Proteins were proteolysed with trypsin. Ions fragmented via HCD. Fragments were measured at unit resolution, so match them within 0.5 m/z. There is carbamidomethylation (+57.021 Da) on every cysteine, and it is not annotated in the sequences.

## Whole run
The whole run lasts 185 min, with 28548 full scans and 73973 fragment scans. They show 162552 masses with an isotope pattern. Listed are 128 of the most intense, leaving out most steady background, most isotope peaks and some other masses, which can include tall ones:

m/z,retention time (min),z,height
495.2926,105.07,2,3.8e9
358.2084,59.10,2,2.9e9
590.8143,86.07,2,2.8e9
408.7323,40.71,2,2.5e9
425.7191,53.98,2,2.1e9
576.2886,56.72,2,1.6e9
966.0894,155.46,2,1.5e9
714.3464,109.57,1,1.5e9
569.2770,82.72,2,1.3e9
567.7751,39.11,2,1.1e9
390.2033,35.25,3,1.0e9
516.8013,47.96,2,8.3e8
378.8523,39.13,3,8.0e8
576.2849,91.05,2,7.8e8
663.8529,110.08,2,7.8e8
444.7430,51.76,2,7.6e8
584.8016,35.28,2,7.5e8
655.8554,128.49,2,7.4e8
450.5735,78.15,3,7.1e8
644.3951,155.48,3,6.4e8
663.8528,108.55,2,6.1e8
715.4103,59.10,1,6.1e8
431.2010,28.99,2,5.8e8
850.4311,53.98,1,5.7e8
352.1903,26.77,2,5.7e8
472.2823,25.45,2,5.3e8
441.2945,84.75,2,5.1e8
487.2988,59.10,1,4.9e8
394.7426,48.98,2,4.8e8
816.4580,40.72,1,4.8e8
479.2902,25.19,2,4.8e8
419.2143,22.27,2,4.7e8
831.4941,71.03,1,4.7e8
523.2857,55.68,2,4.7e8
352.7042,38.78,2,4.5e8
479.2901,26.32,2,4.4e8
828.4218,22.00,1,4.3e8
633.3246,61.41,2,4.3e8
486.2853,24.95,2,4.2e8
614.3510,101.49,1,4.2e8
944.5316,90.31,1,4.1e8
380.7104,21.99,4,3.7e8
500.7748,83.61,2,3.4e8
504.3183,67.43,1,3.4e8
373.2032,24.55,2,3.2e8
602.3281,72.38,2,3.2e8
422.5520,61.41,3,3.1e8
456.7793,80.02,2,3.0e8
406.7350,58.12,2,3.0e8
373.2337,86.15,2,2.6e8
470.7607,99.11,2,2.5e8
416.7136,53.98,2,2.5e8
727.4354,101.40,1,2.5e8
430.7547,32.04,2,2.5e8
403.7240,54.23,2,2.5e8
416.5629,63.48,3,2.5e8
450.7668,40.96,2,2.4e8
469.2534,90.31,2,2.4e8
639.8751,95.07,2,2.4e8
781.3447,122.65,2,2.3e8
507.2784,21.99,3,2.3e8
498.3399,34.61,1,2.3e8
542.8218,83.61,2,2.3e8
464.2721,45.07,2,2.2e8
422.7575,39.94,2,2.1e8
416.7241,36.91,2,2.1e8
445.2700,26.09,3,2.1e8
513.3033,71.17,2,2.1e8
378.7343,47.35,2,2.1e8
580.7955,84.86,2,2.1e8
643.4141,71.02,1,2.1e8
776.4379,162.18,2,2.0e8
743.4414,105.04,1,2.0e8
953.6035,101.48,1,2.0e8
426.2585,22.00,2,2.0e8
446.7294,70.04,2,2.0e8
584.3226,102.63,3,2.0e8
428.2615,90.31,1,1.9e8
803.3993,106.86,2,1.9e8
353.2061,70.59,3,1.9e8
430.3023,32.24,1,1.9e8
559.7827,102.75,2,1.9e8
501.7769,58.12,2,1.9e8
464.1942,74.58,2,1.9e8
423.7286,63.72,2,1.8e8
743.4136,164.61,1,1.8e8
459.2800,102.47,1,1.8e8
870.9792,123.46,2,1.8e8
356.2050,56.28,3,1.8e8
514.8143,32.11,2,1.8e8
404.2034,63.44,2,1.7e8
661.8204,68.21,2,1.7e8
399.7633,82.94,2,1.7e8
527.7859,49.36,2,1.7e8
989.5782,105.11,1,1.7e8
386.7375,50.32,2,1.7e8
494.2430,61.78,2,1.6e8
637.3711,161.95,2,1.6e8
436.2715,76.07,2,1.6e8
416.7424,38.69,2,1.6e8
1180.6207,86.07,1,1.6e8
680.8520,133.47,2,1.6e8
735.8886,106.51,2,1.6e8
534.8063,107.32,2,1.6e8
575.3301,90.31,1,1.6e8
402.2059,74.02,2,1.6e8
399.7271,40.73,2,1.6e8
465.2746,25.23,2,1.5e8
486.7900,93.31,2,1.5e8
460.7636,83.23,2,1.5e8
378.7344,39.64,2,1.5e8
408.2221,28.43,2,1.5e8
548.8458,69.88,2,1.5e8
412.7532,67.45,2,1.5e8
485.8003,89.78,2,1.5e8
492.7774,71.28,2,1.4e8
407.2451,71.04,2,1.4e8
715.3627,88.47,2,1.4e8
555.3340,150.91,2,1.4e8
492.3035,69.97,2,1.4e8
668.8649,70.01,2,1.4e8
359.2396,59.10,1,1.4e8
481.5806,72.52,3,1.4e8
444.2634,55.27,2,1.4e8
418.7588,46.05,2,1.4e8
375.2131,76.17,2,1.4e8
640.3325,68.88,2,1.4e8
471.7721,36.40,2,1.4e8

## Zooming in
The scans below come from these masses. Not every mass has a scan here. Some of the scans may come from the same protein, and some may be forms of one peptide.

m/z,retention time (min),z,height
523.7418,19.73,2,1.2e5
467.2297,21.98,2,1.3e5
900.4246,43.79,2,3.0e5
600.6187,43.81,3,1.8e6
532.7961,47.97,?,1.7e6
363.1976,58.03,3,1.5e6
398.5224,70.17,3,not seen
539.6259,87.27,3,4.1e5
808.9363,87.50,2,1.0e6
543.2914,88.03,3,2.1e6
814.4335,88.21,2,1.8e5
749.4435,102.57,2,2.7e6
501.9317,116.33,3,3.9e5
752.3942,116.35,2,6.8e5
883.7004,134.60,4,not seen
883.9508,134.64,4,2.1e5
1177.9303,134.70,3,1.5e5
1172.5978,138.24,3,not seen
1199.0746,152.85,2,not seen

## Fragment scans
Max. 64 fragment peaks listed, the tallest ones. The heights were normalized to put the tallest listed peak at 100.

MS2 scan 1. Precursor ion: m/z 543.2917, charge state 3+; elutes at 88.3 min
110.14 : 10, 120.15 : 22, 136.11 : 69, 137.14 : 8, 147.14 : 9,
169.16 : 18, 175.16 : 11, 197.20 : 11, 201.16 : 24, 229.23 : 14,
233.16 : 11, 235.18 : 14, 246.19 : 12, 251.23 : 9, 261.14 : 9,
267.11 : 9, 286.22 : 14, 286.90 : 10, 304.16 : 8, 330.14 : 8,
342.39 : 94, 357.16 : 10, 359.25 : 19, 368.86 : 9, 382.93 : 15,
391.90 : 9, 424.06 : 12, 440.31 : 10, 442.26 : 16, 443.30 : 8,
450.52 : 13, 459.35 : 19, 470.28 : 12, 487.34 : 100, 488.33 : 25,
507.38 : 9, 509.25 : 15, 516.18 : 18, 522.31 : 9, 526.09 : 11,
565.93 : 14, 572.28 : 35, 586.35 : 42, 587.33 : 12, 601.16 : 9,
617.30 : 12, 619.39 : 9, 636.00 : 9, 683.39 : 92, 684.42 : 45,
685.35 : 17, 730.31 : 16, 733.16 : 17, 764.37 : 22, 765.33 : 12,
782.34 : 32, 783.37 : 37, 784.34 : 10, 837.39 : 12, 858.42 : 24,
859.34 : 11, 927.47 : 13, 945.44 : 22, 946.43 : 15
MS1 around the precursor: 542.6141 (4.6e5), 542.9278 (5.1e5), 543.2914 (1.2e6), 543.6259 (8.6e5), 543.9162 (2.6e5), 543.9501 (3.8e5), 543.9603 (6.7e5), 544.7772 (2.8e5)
Peak assignments: y4 (487.34) | y6^2 (342.39) | y6 (683.39) | imm(Y) (136.11) | y5 (586.35) | b7 (782.34) | y4 isotope (488.33) | b7-18 (764.37) | b8 (945.44) | y3 (359.25) | y13^2 (733.16) | b8 isotope (946.43) | b8-18 (927.47) | y5 isotope (587.33) | y2 (246.19) | b7-18 isotope (765.33) | y4-17 (470.28) | y1 (175.16) | a2 (233.16) | imm(H) (110.14) | y11^2 (636.00) | b2 (261.14) | b7^2 (391.90) | a3 (330.14)
Putative IDs:
1) YPPHSLSYPVQIAR [high]

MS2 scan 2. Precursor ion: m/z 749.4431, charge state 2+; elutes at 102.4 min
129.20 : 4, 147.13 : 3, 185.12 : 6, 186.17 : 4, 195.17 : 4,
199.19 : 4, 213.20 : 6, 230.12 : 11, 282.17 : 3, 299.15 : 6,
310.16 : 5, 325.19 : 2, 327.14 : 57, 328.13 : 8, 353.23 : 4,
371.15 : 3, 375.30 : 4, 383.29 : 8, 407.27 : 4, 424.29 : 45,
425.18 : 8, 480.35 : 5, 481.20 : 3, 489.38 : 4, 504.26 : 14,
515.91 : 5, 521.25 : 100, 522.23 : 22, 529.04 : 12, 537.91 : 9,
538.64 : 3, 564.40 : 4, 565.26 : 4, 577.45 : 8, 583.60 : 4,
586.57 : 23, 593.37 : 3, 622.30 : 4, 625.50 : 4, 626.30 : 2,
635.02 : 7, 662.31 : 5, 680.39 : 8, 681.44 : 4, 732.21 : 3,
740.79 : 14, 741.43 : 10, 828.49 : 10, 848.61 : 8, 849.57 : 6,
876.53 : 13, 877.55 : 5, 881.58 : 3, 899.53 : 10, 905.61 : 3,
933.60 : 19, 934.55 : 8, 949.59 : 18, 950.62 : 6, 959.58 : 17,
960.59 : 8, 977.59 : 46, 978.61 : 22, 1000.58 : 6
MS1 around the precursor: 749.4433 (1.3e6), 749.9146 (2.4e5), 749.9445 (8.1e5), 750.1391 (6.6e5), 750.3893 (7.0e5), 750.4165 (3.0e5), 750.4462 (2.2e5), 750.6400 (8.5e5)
Peak assignments: y5 (521.25) | y3 (327.14) | b9 (977.59) | y4 (424.29) | b11^2 (586.57) | b9 isotope (978.61) | y5 isotope (522.23) | a9 (949.59) | b9-18 (959.58) | y5-17 (504.26) | b8 (876.53) | y2 (230.12) | parent-17^2 (741.43) | b10^2 (537.91) | b6 (680.39) | y4 isotope (425.18) | b3 (383.29) | y10-18 (1000.58) | b8 isotope (877.55) | y3-17 (310.16) | b4 (480.35) | y6 (622.30) | y4-17 (407.27) | b6 isotope (681.44) | a2 (199.19) | b5 (593.37)
Putative IDs:
1) LLRPLSPVTPPPPN [high]

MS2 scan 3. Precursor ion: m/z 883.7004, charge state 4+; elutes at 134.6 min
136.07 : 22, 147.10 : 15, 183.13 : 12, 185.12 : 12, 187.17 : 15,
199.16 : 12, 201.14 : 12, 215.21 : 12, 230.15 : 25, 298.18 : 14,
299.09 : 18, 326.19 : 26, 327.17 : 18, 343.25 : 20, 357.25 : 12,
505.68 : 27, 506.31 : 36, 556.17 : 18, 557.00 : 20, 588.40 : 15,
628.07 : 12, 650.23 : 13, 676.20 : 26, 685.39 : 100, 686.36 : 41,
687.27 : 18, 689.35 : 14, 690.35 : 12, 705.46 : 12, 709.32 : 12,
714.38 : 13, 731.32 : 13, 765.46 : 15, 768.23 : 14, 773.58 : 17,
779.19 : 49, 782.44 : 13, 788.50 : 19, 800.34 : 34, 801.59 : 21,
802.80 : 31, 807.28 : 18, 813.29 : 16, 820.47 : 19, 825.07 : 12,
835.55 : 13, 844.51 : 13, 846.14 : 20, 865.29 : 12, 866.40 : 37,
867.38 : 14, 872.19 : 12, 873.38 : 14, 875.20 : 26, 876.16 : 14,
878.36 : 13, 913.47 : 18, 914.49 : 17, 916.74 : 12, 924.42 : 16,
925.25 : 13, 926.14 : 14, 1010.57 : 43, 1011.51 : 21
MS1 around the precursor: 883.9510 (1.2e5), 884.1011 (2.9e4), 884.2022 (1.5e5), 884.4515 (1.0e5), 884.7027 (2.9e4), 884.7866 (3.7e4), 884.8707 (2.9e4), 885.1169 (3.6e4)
Peak assignments: y6 (685.39) | y9 (1010.57) | y6 isotope (686.36) | y7 (800.34) | b2 (230.15) | y9 isotope (1011.51) | b14^2 (846.14) | y6^2 (343.25) | y8 (913.47) | y5 (588.40)
Putative IDs:
1) TQETM[+15.9949]LQQRPSVFQGTN[+0.9840]GTSVITPLDPTAQLR [low]
2) TQETM[+15.9949]LQ[+0.9840]QRPSVFQGTNGTSVITPLDPTAQLR [very low]
3) TQETM[+15.9949]LQQ[+0.9840]RPSVFQGTNGTSVITPLDPTAQLR [very low]
4) TQETM[+15.9949]LQQRPSVFQ[+0.9840]GTNGTSVITPLDPTAQLR [very low]
The fragments leave the site open.

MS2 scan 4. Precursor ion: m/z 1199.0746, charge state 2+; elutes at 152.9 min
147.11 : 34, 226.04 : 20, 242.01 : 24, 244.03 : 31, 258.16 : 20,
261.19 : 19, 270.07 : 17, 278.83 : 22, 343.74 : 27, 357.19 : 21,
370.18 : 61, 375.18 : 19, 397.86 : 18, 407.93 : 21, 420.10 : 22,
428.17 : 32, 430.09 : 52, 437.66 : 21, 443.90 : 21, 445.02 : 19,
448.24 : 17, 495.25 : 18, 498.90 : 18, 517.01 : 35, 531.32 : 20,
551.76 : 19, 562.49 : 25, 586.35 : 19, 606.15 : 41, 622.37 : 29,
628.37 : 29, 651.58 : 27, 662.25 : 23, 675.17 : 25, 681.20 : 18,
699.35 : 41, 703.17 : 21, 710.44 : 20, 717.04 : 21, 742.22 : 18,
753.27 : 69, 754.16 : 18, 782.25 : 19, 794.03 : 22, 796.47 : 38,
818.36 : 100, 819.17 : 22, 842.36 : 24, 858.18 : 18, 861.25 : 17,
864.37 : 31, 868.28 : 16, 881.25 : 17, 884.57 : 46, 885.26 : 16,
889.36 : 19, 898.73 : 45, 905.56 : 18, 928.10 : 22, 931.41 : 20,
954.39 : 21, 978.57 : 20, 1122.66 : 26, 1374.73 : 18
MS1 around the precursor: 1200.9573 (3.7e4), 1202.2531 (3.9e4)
Peak assignments: y6 (753.27) | y5 (606.15) | y1 or a2 (147.11) | y7-17 (864.37) | b6 (622.37) | y10 (1122.66) | y12^2 (675.17) | y4 (420.10) | b4-18 (357.19) | b4 (375.18) | y6 isotope (754.16) | y7 (881.25) | b3-18 (270.07)
Putative IDs:
1) SSLSCSLQEGLIPGSQFWDASK [fairly high]

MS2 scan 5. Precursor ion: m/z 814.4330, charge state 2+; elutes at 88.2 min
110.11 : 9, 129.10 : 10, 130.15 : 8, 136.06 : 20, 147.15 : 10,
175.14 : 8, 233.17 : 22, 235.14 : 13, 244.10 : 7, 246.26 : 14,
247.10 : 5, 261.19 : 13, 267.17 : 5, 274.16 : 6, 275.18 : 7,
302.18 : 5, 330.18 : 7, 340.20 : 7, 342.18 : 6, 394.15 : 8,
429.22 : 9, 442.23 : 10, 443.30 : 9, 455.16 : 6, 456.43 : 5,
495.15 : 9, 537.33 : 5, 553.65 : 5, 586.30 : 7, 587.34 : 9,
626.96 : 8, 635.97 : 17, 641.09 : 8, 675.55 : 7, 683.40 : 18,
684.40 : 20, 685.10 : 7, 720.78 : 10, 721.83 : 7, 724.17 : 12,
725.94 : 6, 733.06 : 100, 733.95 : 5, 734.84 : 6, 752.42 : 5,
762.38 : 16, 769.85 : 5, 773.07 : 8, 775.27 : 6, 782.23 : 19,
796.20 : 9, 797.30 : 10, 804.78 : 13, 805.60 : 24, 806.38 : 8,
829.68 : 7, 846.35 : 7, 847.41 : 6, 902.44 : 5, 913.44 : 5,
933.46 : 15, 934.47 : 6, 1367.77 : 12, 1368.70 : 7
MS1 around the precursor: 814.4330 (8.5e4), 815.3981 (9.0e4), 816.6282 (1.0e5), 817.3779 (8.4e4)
The same neutral mass as scan 1, at another charge and at about the same time. Shared peaks include that scan's b2, b7, y1, y2, y5, y6, y11^2 and y13^2.
Peak assignments: y13^2 (733.06) | parent-18^2 (805.60) | a2 (233.17) | y12^2 (684.40) | b7 (782.23) | y6 (683.40) | y11^2 (635.97) | y8 (933.46) | y2 (246.26) | b2 (261.19) | y12 (1367.77) | imm(H) (110.11) | b4 (495.15) | y1 (175.14) | y7 (846.35) | a3 (330.18) | y5 (586.30) | b3-18 (340.20) | y12 isotope (1368.70) | y3-17 (342.18) | y8 isotope (934.47)
Putative IDs:
1) YPPHSLSYPVQIAR [high]

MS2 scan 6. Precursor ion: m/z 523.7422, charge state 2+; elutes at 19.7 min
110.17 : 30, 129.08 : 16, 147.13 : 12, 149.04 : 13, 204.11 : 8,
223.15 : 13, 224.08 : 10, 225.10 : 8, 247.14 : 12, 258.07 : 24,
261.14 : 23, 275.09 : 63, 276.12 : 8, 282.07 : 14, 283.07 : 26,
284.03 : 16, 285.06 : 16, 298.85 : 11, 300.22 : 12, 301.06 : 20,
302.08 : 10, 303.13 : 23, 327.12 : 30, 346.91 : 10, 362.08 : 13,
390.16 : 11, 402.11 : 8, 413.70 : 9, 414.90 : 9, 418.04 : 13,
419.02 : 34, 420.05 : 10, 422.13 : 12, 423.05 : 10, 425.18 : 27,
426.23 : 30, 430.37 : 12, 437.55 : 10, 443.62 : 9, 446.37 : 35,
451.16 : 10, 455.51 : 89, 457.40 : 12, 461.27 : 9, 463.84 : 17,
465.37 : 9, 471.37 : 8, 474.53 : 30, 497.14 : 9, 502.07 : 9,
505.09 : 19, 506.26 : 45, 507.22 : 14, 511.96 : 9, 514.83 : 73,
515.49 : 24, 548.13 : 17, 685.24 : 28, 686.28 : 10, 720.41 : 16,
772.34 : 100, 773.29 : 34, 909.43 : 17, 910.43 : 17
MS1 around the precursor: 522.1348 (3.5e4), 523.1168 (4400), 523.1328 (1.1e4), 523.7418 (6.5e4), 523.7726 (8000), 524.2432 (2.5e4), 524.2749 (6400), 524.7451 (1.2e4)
Peak assignments: y8 (772.34) | y9^2 (455.51) | parent-18^2 (514.83) | b2 (275.09) | y8 isotope (773.29) | y7 (685.24) | y3 (261.14) | y6 (548.13) | y9 (909.43) | y1-18 (129.08) | b3 (362.08) | a2 (247.14) | y1 (147.13) | y4 (390.16) | y7 isotope (686.28) | y5 (461.27) | y2 (204.11)
Putative IDs:
1) HHSHSAEGGK [high]

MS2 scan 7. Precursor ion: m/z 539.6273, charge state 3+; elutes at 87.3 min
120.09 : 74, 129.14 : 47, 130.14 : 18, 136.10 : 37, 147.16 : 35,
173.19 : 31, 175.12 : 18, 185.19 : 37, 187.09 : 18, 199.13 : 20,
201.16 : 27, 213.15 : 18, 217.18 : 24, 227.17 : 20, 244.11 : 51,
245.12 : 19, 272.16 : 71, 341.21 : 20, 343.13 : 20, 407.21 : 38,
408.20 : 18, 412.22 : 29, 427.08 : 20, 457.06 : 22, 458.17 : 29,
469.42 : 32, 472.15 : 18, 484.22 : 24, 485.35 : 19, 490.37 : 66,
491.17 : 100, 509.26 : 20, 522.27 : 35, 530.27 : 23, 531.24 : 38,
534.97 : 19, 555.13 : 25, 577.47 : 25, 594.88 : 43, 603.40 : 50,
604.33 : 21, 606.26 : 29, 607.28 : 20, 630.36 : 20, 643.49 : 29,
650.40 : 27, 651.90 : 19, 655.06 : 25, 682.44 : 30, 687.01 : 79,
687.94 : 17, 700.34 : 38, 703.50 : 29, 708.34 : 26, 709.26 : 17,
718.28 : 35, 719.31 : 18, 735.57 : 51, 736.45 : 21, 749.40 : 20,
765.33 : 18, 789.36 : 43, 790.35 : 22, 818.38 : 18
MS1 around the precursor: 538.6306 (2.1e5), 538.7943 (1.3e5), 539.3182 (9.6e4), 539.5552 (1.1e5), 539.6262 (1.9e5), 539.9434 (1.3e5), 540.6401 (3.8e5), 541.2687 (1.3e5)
Peak assignments: y2 (244.11) | y12^2 (603.40) | y1-18 (129.14) | y7 (700.34) | a2 (185.19) | y1 (147.16) | y9^2 (458.17) | b6 (606.26) | b4 (412.22) | y6 (643.49) | y11^2 (555.13) | b5 (509.26) | y2-17 (227.17) | b3 (341.21) | y3 (343.13) | y4 (472.15) | b8 (818.38) | b2 (213.15)
Putative IDs:
1) VLQAPPPDVGNGEVPK [high]

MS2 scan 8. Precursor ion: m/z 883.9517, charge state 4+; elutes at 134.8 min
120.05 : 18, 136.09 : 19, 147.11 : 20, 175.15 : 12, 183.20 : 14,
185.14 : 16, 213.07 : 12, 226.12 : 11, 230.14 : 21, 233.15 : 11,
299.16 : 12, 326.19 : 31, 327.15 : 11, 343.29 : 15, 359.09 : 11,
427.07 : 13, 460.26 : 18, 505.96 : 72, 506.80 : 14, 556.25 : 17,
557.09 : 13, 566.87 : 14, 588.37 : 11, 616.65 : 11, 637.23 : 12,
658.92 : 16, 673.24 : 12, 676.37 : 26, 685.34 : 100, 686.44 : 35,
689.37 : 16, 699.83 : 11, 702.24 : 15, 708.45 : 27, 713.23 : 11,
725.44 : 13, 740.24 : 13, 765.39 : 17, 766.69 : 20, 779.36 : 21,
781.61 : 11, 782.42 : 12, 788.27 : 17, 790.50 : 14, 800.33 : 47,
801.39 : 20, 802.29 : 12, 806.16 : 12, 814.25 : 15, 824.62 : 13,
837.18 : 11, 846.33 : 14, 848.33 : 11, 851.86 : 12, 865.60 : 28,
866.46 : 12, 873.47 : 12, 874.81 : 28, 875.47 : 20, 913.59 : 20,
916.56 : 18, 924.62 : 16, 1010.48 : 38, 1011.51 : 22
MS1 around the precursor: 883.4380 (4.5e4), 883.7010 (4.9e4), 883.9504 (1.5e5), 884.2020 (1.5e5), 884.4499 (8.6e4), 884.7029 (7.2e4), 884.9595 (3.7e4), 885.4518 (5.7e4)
Peak assignments: y6 (685.34) | y9^2 (505.96) | y7 (800.33) | y9 (1010.48) | y6 isotope (686.44) | b12^2 (708.45) | y9 isotope (1011.51) | b2 (230.14) | y7 isotope (801.39) | y8 (913.59) | imm(F) (120.05) | b4 (460.26) | b11^2 (658.92) | y6^2 (343.29) | b6-18 (702.24) | b9^2 (566.87) | y1 (175.15) | b2-17 (213.07) | b3 (359.09) | y5 (588.37) | b7 (848.33)
Putative IDs:
1) TQETM[+15.9949]LQQRPSVFQGTN[+0.9840]GTSVITPLDPTAQLR isolated at M+1 [medium]
2) TQETM[+15.9949]LQQRPSVFQ[+0.9840]GTNGTSVITPLDPTAQLR isolated at M+1 [very low]

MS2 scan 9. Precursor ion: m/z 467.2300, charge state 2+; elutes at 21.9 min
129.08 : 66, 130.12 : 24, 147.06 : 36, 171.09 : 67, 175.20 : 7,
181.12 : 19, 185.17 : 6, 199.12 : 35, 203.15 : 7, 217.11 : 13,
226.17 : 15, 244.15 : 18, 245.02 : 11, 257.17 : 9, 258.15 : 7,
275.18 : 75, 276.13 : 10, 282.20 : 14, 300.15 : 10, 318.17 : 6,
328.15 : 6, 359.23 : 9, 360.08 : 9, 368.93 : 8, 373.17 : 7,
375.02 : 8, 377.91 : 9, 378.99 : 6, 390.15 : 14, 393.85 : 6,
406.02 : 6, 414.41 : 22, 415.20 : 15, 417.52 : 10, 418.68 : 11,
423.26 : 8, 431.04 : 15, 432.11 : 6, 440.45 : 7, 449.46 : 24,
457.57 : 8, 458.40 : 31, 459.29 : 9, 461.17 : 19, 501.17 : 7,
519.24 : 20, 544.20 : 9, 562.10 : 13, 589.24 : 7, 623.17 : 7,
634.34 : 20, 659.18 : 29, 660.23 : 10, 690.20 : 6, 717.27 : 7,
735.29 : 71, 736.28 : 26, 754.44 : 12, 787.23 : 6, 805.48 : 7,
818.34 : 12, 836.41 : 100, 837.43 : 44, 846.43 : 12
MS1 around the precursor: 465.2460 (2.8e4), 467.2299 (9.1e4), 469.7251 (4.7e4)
Peak assignments: y7 (836.41) | y2 (275.18) | y6 (735.29) | a2 (171.09) | y1-18 (129.08) | y7 isotope (837.43) | y1 (147.06) | b2 (199.12) | parent-18^2 (458.40) | b6 (659.18) | y6 isotope (736.28) | y5 (634.34) | y4 (519.24) | b2-18 (181.12) | b3-18 (282.20) | y3 (390.15) | y7-18 (818.34) | y7^2 (418.68) | b3 (300.15) | b6 isotope (660.23) | b5 (544.20) | y2-18 (257.17) | y6-18 (717.27) | y4-18 (501.17) | y3-17 (373.17) | b7 (787.23)
Putative IDs:
1) PTTDEDKK [high]

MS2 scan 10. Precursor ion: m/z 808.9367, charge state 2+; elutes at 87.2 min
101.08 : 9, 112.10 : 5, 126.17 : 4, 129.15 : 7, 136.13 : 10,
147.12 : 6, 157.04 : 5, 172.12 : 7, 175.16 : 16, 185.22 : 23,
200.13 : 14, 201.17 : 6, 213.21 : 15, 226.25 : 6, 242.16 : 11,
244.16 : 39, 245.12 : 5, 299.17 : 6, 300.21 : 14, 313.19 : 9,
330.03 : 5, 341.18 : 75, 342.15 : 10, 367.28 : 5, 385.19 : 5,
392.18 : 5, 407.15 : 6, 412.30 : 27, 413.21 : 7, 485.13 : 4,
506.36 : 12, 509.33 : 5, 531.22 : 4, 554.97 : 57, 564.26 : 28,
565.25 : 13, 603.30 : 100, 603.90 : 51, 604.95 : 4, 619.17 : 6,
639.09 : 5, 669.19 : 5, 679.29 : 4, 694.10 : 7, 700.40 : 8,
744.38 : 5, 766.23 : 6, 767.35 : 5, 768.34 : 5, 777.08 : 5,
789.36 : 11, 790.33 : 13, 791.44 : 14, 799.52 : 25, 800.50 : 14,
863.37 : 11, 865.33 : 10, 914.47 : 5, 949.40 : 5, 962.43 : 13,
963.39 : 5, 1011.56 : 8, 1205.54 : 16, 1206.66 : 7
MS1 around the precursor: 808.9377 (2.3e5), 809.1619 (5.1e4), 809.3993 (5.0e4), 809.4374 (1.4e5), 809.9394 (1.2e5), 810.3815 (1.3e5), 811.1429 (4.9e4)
Same neutral mass as scan 7, in a different charge state and at about the same time. The peaks in common include scan 7's b3, b4, b5, y1, y2, y7, y11^2 and y12^2.
Peak assignments: y12^2 (603.30) | b3 (341.18) | y11^2 (554.97) | y2 (244.16) | b4 (412.30) | y8 (799.52) | a2 (185.22) | y12 (1205.54) | b2 (213.21) | y8 isotope (800.50) | y10^2 (506.36) | a3 (313.19) | y10 (1011.56) | y7 (700.40) | y12 isotope (1206.66) | y1-18 (129.15) | b4 isotope (413.21) | y1 (147.12) | y2-18 (226.25) | b5 (509.33) | y9 (914.47)
Putative IDs:
1) VLQAPPPDVGNGEVPK [high]

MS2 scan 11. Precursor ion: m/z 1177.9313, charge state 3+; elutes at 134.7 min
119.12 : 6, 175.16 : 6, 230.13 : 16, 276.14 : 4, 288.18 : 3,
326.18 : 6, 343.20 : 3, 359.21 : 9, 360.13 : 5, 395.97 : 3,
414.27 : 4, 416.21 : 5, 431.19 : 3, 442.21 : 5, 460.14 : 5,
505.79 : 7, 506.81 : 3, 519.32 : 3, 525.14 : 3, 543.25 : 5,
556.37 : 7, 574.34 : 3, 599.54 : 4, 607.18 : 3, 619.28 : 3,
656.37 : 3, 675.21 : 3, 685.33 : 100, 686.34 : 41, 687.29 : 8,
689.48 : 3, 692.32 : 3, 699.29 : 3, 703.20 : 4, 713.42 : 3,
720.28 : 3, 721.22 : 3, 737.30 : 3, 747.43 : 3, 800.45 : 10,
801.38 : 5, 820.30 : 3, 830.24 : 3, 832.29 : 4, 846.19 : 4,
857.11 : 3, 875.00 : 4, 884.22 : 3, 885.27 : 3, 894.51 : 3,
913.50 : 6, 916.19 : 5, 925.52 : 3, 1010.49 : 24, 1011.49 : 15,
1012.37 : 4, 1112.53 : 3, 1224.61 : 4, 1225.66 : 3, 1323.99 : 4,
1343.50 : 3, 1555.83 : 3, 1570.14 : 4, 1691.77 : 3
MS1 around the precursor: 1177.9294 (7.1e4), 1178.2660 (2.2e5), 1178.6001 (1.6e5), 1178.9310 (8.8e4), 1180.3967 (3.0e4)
Peak assignments: y6 (685.33) | y6 isotope (686.34) | y9 (1010.49) | b2 (230.13) | y9 isotope (1011.49) | y7 (800.45) | b3 (359.21) | y10^2 (556.37) | y9^2 (505.79) | y1 (175.16) | y8 (913.50) | b4-18 (442.21) | b4 (460.14) | y7 isotope (801.38) | y3 (416.21) | b6-17 (703.20) | b15^2 (875.00) | b7-17 (832.29) | y11 (1224.61) | b16^2 (925.52) | y6^2 (343.20) | a6 (692.32) | y2 (288.18) | b14 (1691.77) | y11 isotope (1225.66) | b5 (607.18) | b6 (720.28)
Putative IDs:
1) TQETM[+15.9949]LQ[+0.9840]QRPSVFQGTNGTSVITPLDPTAQLR [very low]
2) TQETM[+15.9949]LQQRPSVFQ[+0.9840]GTNGTSVITPLDPTAQLR [very low]
3) TQETM[+15.9949]LQQ[+0.9840]RPSVFQGTNGTSVITPLDPTAQLR [very low]
4) TQETM[+15.9949]LQQRPSVFQGTN[+0.9840]GTSVITPLDPTAQLR [very low]
The fragments leave the site open.

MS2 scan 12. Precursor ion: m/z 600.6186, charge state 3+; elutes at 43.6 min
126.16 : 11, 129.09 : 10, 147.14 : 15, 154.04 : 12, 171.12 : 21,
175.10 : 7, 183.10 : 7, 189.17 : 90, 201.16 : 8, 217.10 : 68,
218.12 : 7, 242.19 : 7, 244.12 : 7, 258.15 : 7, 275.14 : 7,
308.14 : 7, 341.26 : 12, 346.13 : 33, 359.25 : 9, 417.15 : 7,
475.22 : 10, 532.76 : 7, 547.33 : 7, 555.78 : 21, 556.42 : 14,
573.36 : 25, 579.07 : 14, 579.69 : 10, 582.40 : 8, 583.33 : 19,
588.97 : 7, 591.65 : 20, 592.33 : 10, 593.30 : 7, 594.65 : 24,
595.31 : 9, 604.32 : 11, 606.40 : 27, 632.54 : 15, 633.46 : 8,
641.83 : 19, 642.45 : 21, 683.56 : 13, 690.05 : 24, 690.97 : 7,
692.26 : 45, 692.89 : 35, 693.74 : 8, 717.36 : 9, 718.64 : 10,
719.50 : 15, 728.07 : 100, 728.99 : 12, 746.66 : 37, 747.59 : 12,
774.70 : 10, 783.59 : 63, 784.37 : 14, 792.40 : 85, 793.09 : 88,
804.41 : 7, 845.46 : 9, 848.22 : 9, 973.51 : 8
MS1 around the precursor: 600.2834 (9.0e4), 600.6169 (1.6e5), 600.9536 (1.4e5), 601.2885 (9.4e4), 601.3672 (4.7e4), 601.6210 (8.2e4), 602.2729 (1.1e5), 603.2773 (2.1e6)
Peak assignments: y13^2 or b13^2 (728.07) | a2 (189.17) | y14^2 (792.40) | b2 (217.10) | y12^2 (692.26) | b3 or y3 (346.13) | y10^2 (606.40) | parent-18^3 (594.65) | y9^2 (555.78) | y11^2 (641.83) | y1 (147.14) | y5 (604.32) | y4 (475.22) | y1-18 (129.09) | y6^2 (359.25) | y6 (717.36) | y7 (845.46) | y8 (973.51) | b4 (417.15) | y2-17 (258.15) | y2 (275.14)
Putative IDs:
1) SEEATATHQQLEEAQK [high]

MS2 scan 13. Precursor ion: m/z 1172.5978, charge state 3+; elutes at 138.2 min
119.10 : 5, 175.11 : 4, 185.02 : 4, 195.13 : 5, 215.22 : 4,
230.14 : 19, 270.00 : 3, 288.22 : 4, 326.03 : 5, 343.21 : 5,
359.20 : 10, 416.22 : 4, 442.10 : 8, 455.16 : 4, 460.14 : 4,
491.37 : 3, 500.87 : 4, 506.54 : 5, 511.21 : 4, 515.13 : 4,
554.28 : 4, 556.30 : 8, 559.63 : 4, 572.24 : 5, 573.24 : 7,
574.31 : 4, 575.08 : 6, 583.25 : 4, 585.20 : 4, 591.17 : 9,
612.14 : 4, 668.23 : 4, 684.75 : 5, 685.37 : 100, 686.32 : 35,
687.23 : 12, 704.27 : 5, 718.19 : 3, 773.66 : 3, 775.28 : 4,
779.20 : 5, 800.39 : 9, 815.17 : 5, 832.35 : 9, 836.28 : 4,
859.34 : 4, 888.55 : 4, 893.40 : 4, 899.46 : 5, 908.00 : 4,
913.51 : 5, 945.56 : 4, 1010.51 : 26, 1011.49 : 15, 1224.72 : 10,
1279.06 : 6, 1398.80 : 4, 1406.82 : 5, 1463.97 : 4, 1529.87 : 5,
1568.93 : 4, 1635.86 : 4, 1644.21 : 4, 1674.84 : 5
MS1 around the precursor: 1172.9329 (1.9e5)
Peak assignments: y6 (685.37) | y6 isotope (686.32) | y9 (1010.51) | b2 (230.14) | y9 isotope (1011.49) | b3 (359.20) | y11 (1224.72) | b7 (832.35) | b5 (591.17) | y7 (800.39) | y10^2 (556.30) | b4-18 (442.10) | b5-18 (573.24) | b14 (1674.84) | b6 (704.27) | y26^2 (1406.82) | y8 (913.51) | y6^2 (343.21) | b4 (460.14) | y15 (1568.93) | y2 (288.22) | b16-18^2 (908.00) | y1 (175.11) | y3 (416.22)
Putative IDs:
1) TQETMLQQRPSVFQGTN[+0.9840]GTSVITPLDPTAQLR [fairly high]

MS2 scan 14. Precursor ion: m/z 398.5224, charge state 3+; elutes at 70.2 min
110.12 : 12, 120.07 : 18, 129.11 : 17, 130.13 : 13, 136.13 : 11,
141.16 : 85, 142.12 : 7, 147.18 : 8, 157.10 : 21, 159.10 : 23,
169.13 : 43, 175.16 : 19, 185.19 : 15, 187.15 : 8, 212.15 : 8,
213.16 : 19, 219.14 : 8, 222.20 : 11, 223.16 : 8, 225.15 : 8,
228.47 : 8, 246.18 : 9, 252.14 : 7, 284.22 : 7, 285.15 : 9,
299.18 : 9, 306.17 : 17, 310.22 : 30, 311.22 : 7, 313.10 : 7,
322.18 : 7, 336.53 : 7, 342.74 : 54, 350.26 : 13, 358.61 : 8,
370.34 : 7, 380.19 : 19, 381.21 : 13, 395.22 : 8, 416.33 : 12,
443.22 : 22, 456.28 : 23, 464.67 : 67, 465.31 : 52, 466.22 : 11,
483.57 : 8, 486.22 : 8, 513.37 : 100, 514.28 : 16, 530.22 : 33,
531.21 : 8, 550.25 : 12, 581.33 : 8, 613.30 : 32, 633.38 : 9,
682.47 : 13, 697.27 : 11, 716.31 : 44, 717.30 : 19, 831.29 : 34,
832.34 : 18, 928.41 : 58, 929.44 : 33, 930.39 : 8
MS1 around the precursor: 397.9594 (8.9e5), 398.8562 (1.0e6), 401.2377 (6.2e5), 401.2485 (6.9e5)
Peak assignments: y8^2 (513.37) | a2 (141.16) | y7^2 (464.67) | y7 (928.41) | y8^3 (342.74) | y5 (716.31) | b2 (169.13) | y6 (831.29) | y7 isotope (929.44) | y4 (530.22) | y7^3 (310.22) | imm(W) (159.10) | y3 (443.22) | y1-18 (157.10) | y1 (175.16) | y5 isotope (717.30) | y6 isotope (832.34) | y2 (306.17) | y6^2 (416.33) | imm(H) (110.12) | y3^2 (222.20) | y4 isotope (531.21) | y5^2 (358.61)
Putative IDs:
1) PAPPDWSHMR [high]

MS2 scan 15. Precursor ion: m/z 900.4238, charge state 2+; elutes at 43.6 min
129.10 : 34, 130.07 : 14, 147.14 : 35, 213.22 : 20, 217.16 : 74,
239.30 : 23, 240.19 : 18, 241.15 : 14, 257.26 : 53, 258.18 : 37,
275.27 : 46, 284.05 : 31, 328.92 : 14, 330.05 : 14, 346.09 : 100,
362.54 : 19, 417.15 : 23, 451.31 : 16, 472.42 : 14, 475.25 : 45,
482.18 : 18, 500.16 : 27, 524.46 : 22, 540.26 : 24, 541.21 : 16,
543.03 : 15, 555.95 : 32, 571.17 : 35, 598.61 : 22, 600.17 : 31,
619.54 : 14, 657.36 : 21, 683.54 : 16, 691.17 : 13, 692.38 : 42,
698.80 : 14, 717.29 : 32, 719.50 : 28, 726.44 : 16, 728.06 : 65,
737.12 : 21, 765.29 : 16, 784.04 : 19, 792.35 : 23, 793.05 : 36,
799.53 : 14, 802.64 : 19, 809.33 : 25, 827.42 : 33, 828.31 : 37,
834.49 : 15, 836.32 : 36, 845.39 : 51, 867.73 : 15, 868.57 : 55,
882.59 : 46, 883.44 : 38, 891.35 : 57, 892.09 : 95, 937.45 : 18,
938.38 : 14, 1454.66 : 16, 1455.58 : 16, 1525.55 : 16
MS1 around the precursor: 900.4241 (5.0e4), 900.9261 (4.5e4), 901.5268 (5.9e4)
The same neutral mass as scan 12, in a different charge state and at about the same time. Recurring here: scan 12's y1, y2, y4, y6, y7, y9^2, y12^2 and y14^2.
Peak assignments: b3 or y3 (346.09) | b2 (217.16) | y13^2 or b13^2 (728.06) | parent-18^2 (891.35) | y2-18 (257.26) | y7 (845.39) | y2 (275.27) | y4 (475.25) | y12^2 (692.38) | b6-18 (571.17) | y1 (147.14) | y1-18 (129.10) | b8 (827.42) | y6 (717.29) | y9^2 (555.95) | b5-18 (500.16) | b8-18 (809.33) | b4 (417.15) | y14^2 (792.35) | b9-18 (937.45) | b13 or y13 (1454.66) | b14 (1525.55) | y12-18^2 (683.54)
Putative IDs:
1) SEEATATHQQLEEAQK [high]

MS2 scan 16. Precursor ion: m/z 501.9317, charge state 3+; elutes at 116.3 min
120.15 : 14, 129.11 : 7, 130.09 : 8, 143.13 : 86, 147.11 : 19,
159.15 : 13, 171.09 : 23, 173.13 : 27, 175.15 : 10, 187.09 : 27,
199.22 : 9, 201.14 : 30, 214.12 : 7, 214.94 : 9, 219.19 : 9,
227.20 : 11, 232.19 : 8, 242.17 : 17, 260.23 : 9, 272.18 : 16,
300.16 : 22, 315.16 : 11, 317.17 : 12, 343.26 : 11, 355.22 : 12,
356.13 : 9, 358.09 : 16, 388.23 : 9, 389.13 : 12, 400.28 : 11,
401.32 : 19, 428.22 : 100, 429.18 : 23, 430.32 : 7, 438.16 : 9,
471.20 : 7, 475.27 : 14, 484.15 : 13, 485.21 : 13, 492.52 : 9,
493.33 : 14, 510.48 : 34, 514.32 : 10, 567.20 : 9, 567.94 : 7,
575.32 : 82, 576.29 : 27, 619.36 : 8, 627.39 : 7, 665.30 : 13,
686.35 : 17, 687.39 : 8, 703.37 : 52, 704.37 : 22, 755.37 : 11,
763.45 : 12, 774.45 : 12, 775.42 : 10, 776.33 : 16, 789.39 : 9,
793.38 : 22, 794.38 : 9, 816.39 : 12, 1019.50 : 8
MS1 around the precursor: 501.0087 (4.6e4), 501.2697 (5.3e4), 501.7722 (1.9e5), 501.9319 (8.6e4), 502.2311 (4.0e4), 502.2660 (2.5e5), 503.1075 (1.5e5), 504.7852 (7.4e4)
Peak assignments: a2 (143.13) | y8^2 (510.48) | b2 (171.09) | y6 (793.38) | y1 (147.11) | y2-18 (242.17) | y4 (475.27) | y5 (665.30) | b5 (485.21) | a4 (343.26) | y2 (260.23) | y9^2 (567.20) | y3 (388.23) | y6 isotope (794.38) | y8 (1019.50) | y1-18 (129.11)
Putative IDs:
1) GISLNPEQW[+3.9949]SQLK [fairly high]

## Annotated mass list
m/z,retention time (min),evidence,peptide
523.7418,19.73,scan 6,HHSHSAEGGK
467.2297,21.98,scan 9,PTTDEDKK
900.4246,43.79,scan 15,SEEATATHQQLEEAQK
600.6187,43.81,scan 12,SEEATATHQQLEEAQK
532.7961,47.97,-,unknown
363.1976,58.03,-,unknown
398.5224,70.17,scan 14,PAPPDWSHMR
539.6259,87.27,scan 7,VLQAPPPDVGNGEVPK
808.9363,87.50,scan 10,VLQAPPPDVGNGEVPK
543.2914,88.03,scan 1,YPPHSLSYPVQIAR
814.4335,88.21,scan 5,YPPHSLSYPVQIAR
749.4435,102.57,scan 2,LLRPLSPVTPPPPN
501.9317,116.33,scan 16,GISLNPEQW[+3.9949]SQLK
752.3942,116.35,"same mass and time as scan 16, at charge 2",GISLNPEQW[+3.9949]SQLK
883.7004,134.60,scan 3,TQETM[+15.9949]LQQRPSVFQGTN[+0.9840]GTSVITPLDPTAQLR (site uncertain)
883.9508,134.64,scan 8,TQETM[+15.9949]LQQRPSVFQGTN[+0.9840]GTSVITPLDPTAQLR isolated at M+1 (uncertain)
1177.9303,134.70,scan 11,TQETM[+15.9949]LQ[+0.9840]QRPSVFQGTNGTSVITPLDPTAQLR (site uncertain)
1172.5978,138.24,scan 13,TQETMLQQRPSVFQGTN[+0.9840]GTSVITPLDPTAQLR
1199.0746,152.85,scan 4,SSLSCSLQEGLIPGSQFWDASK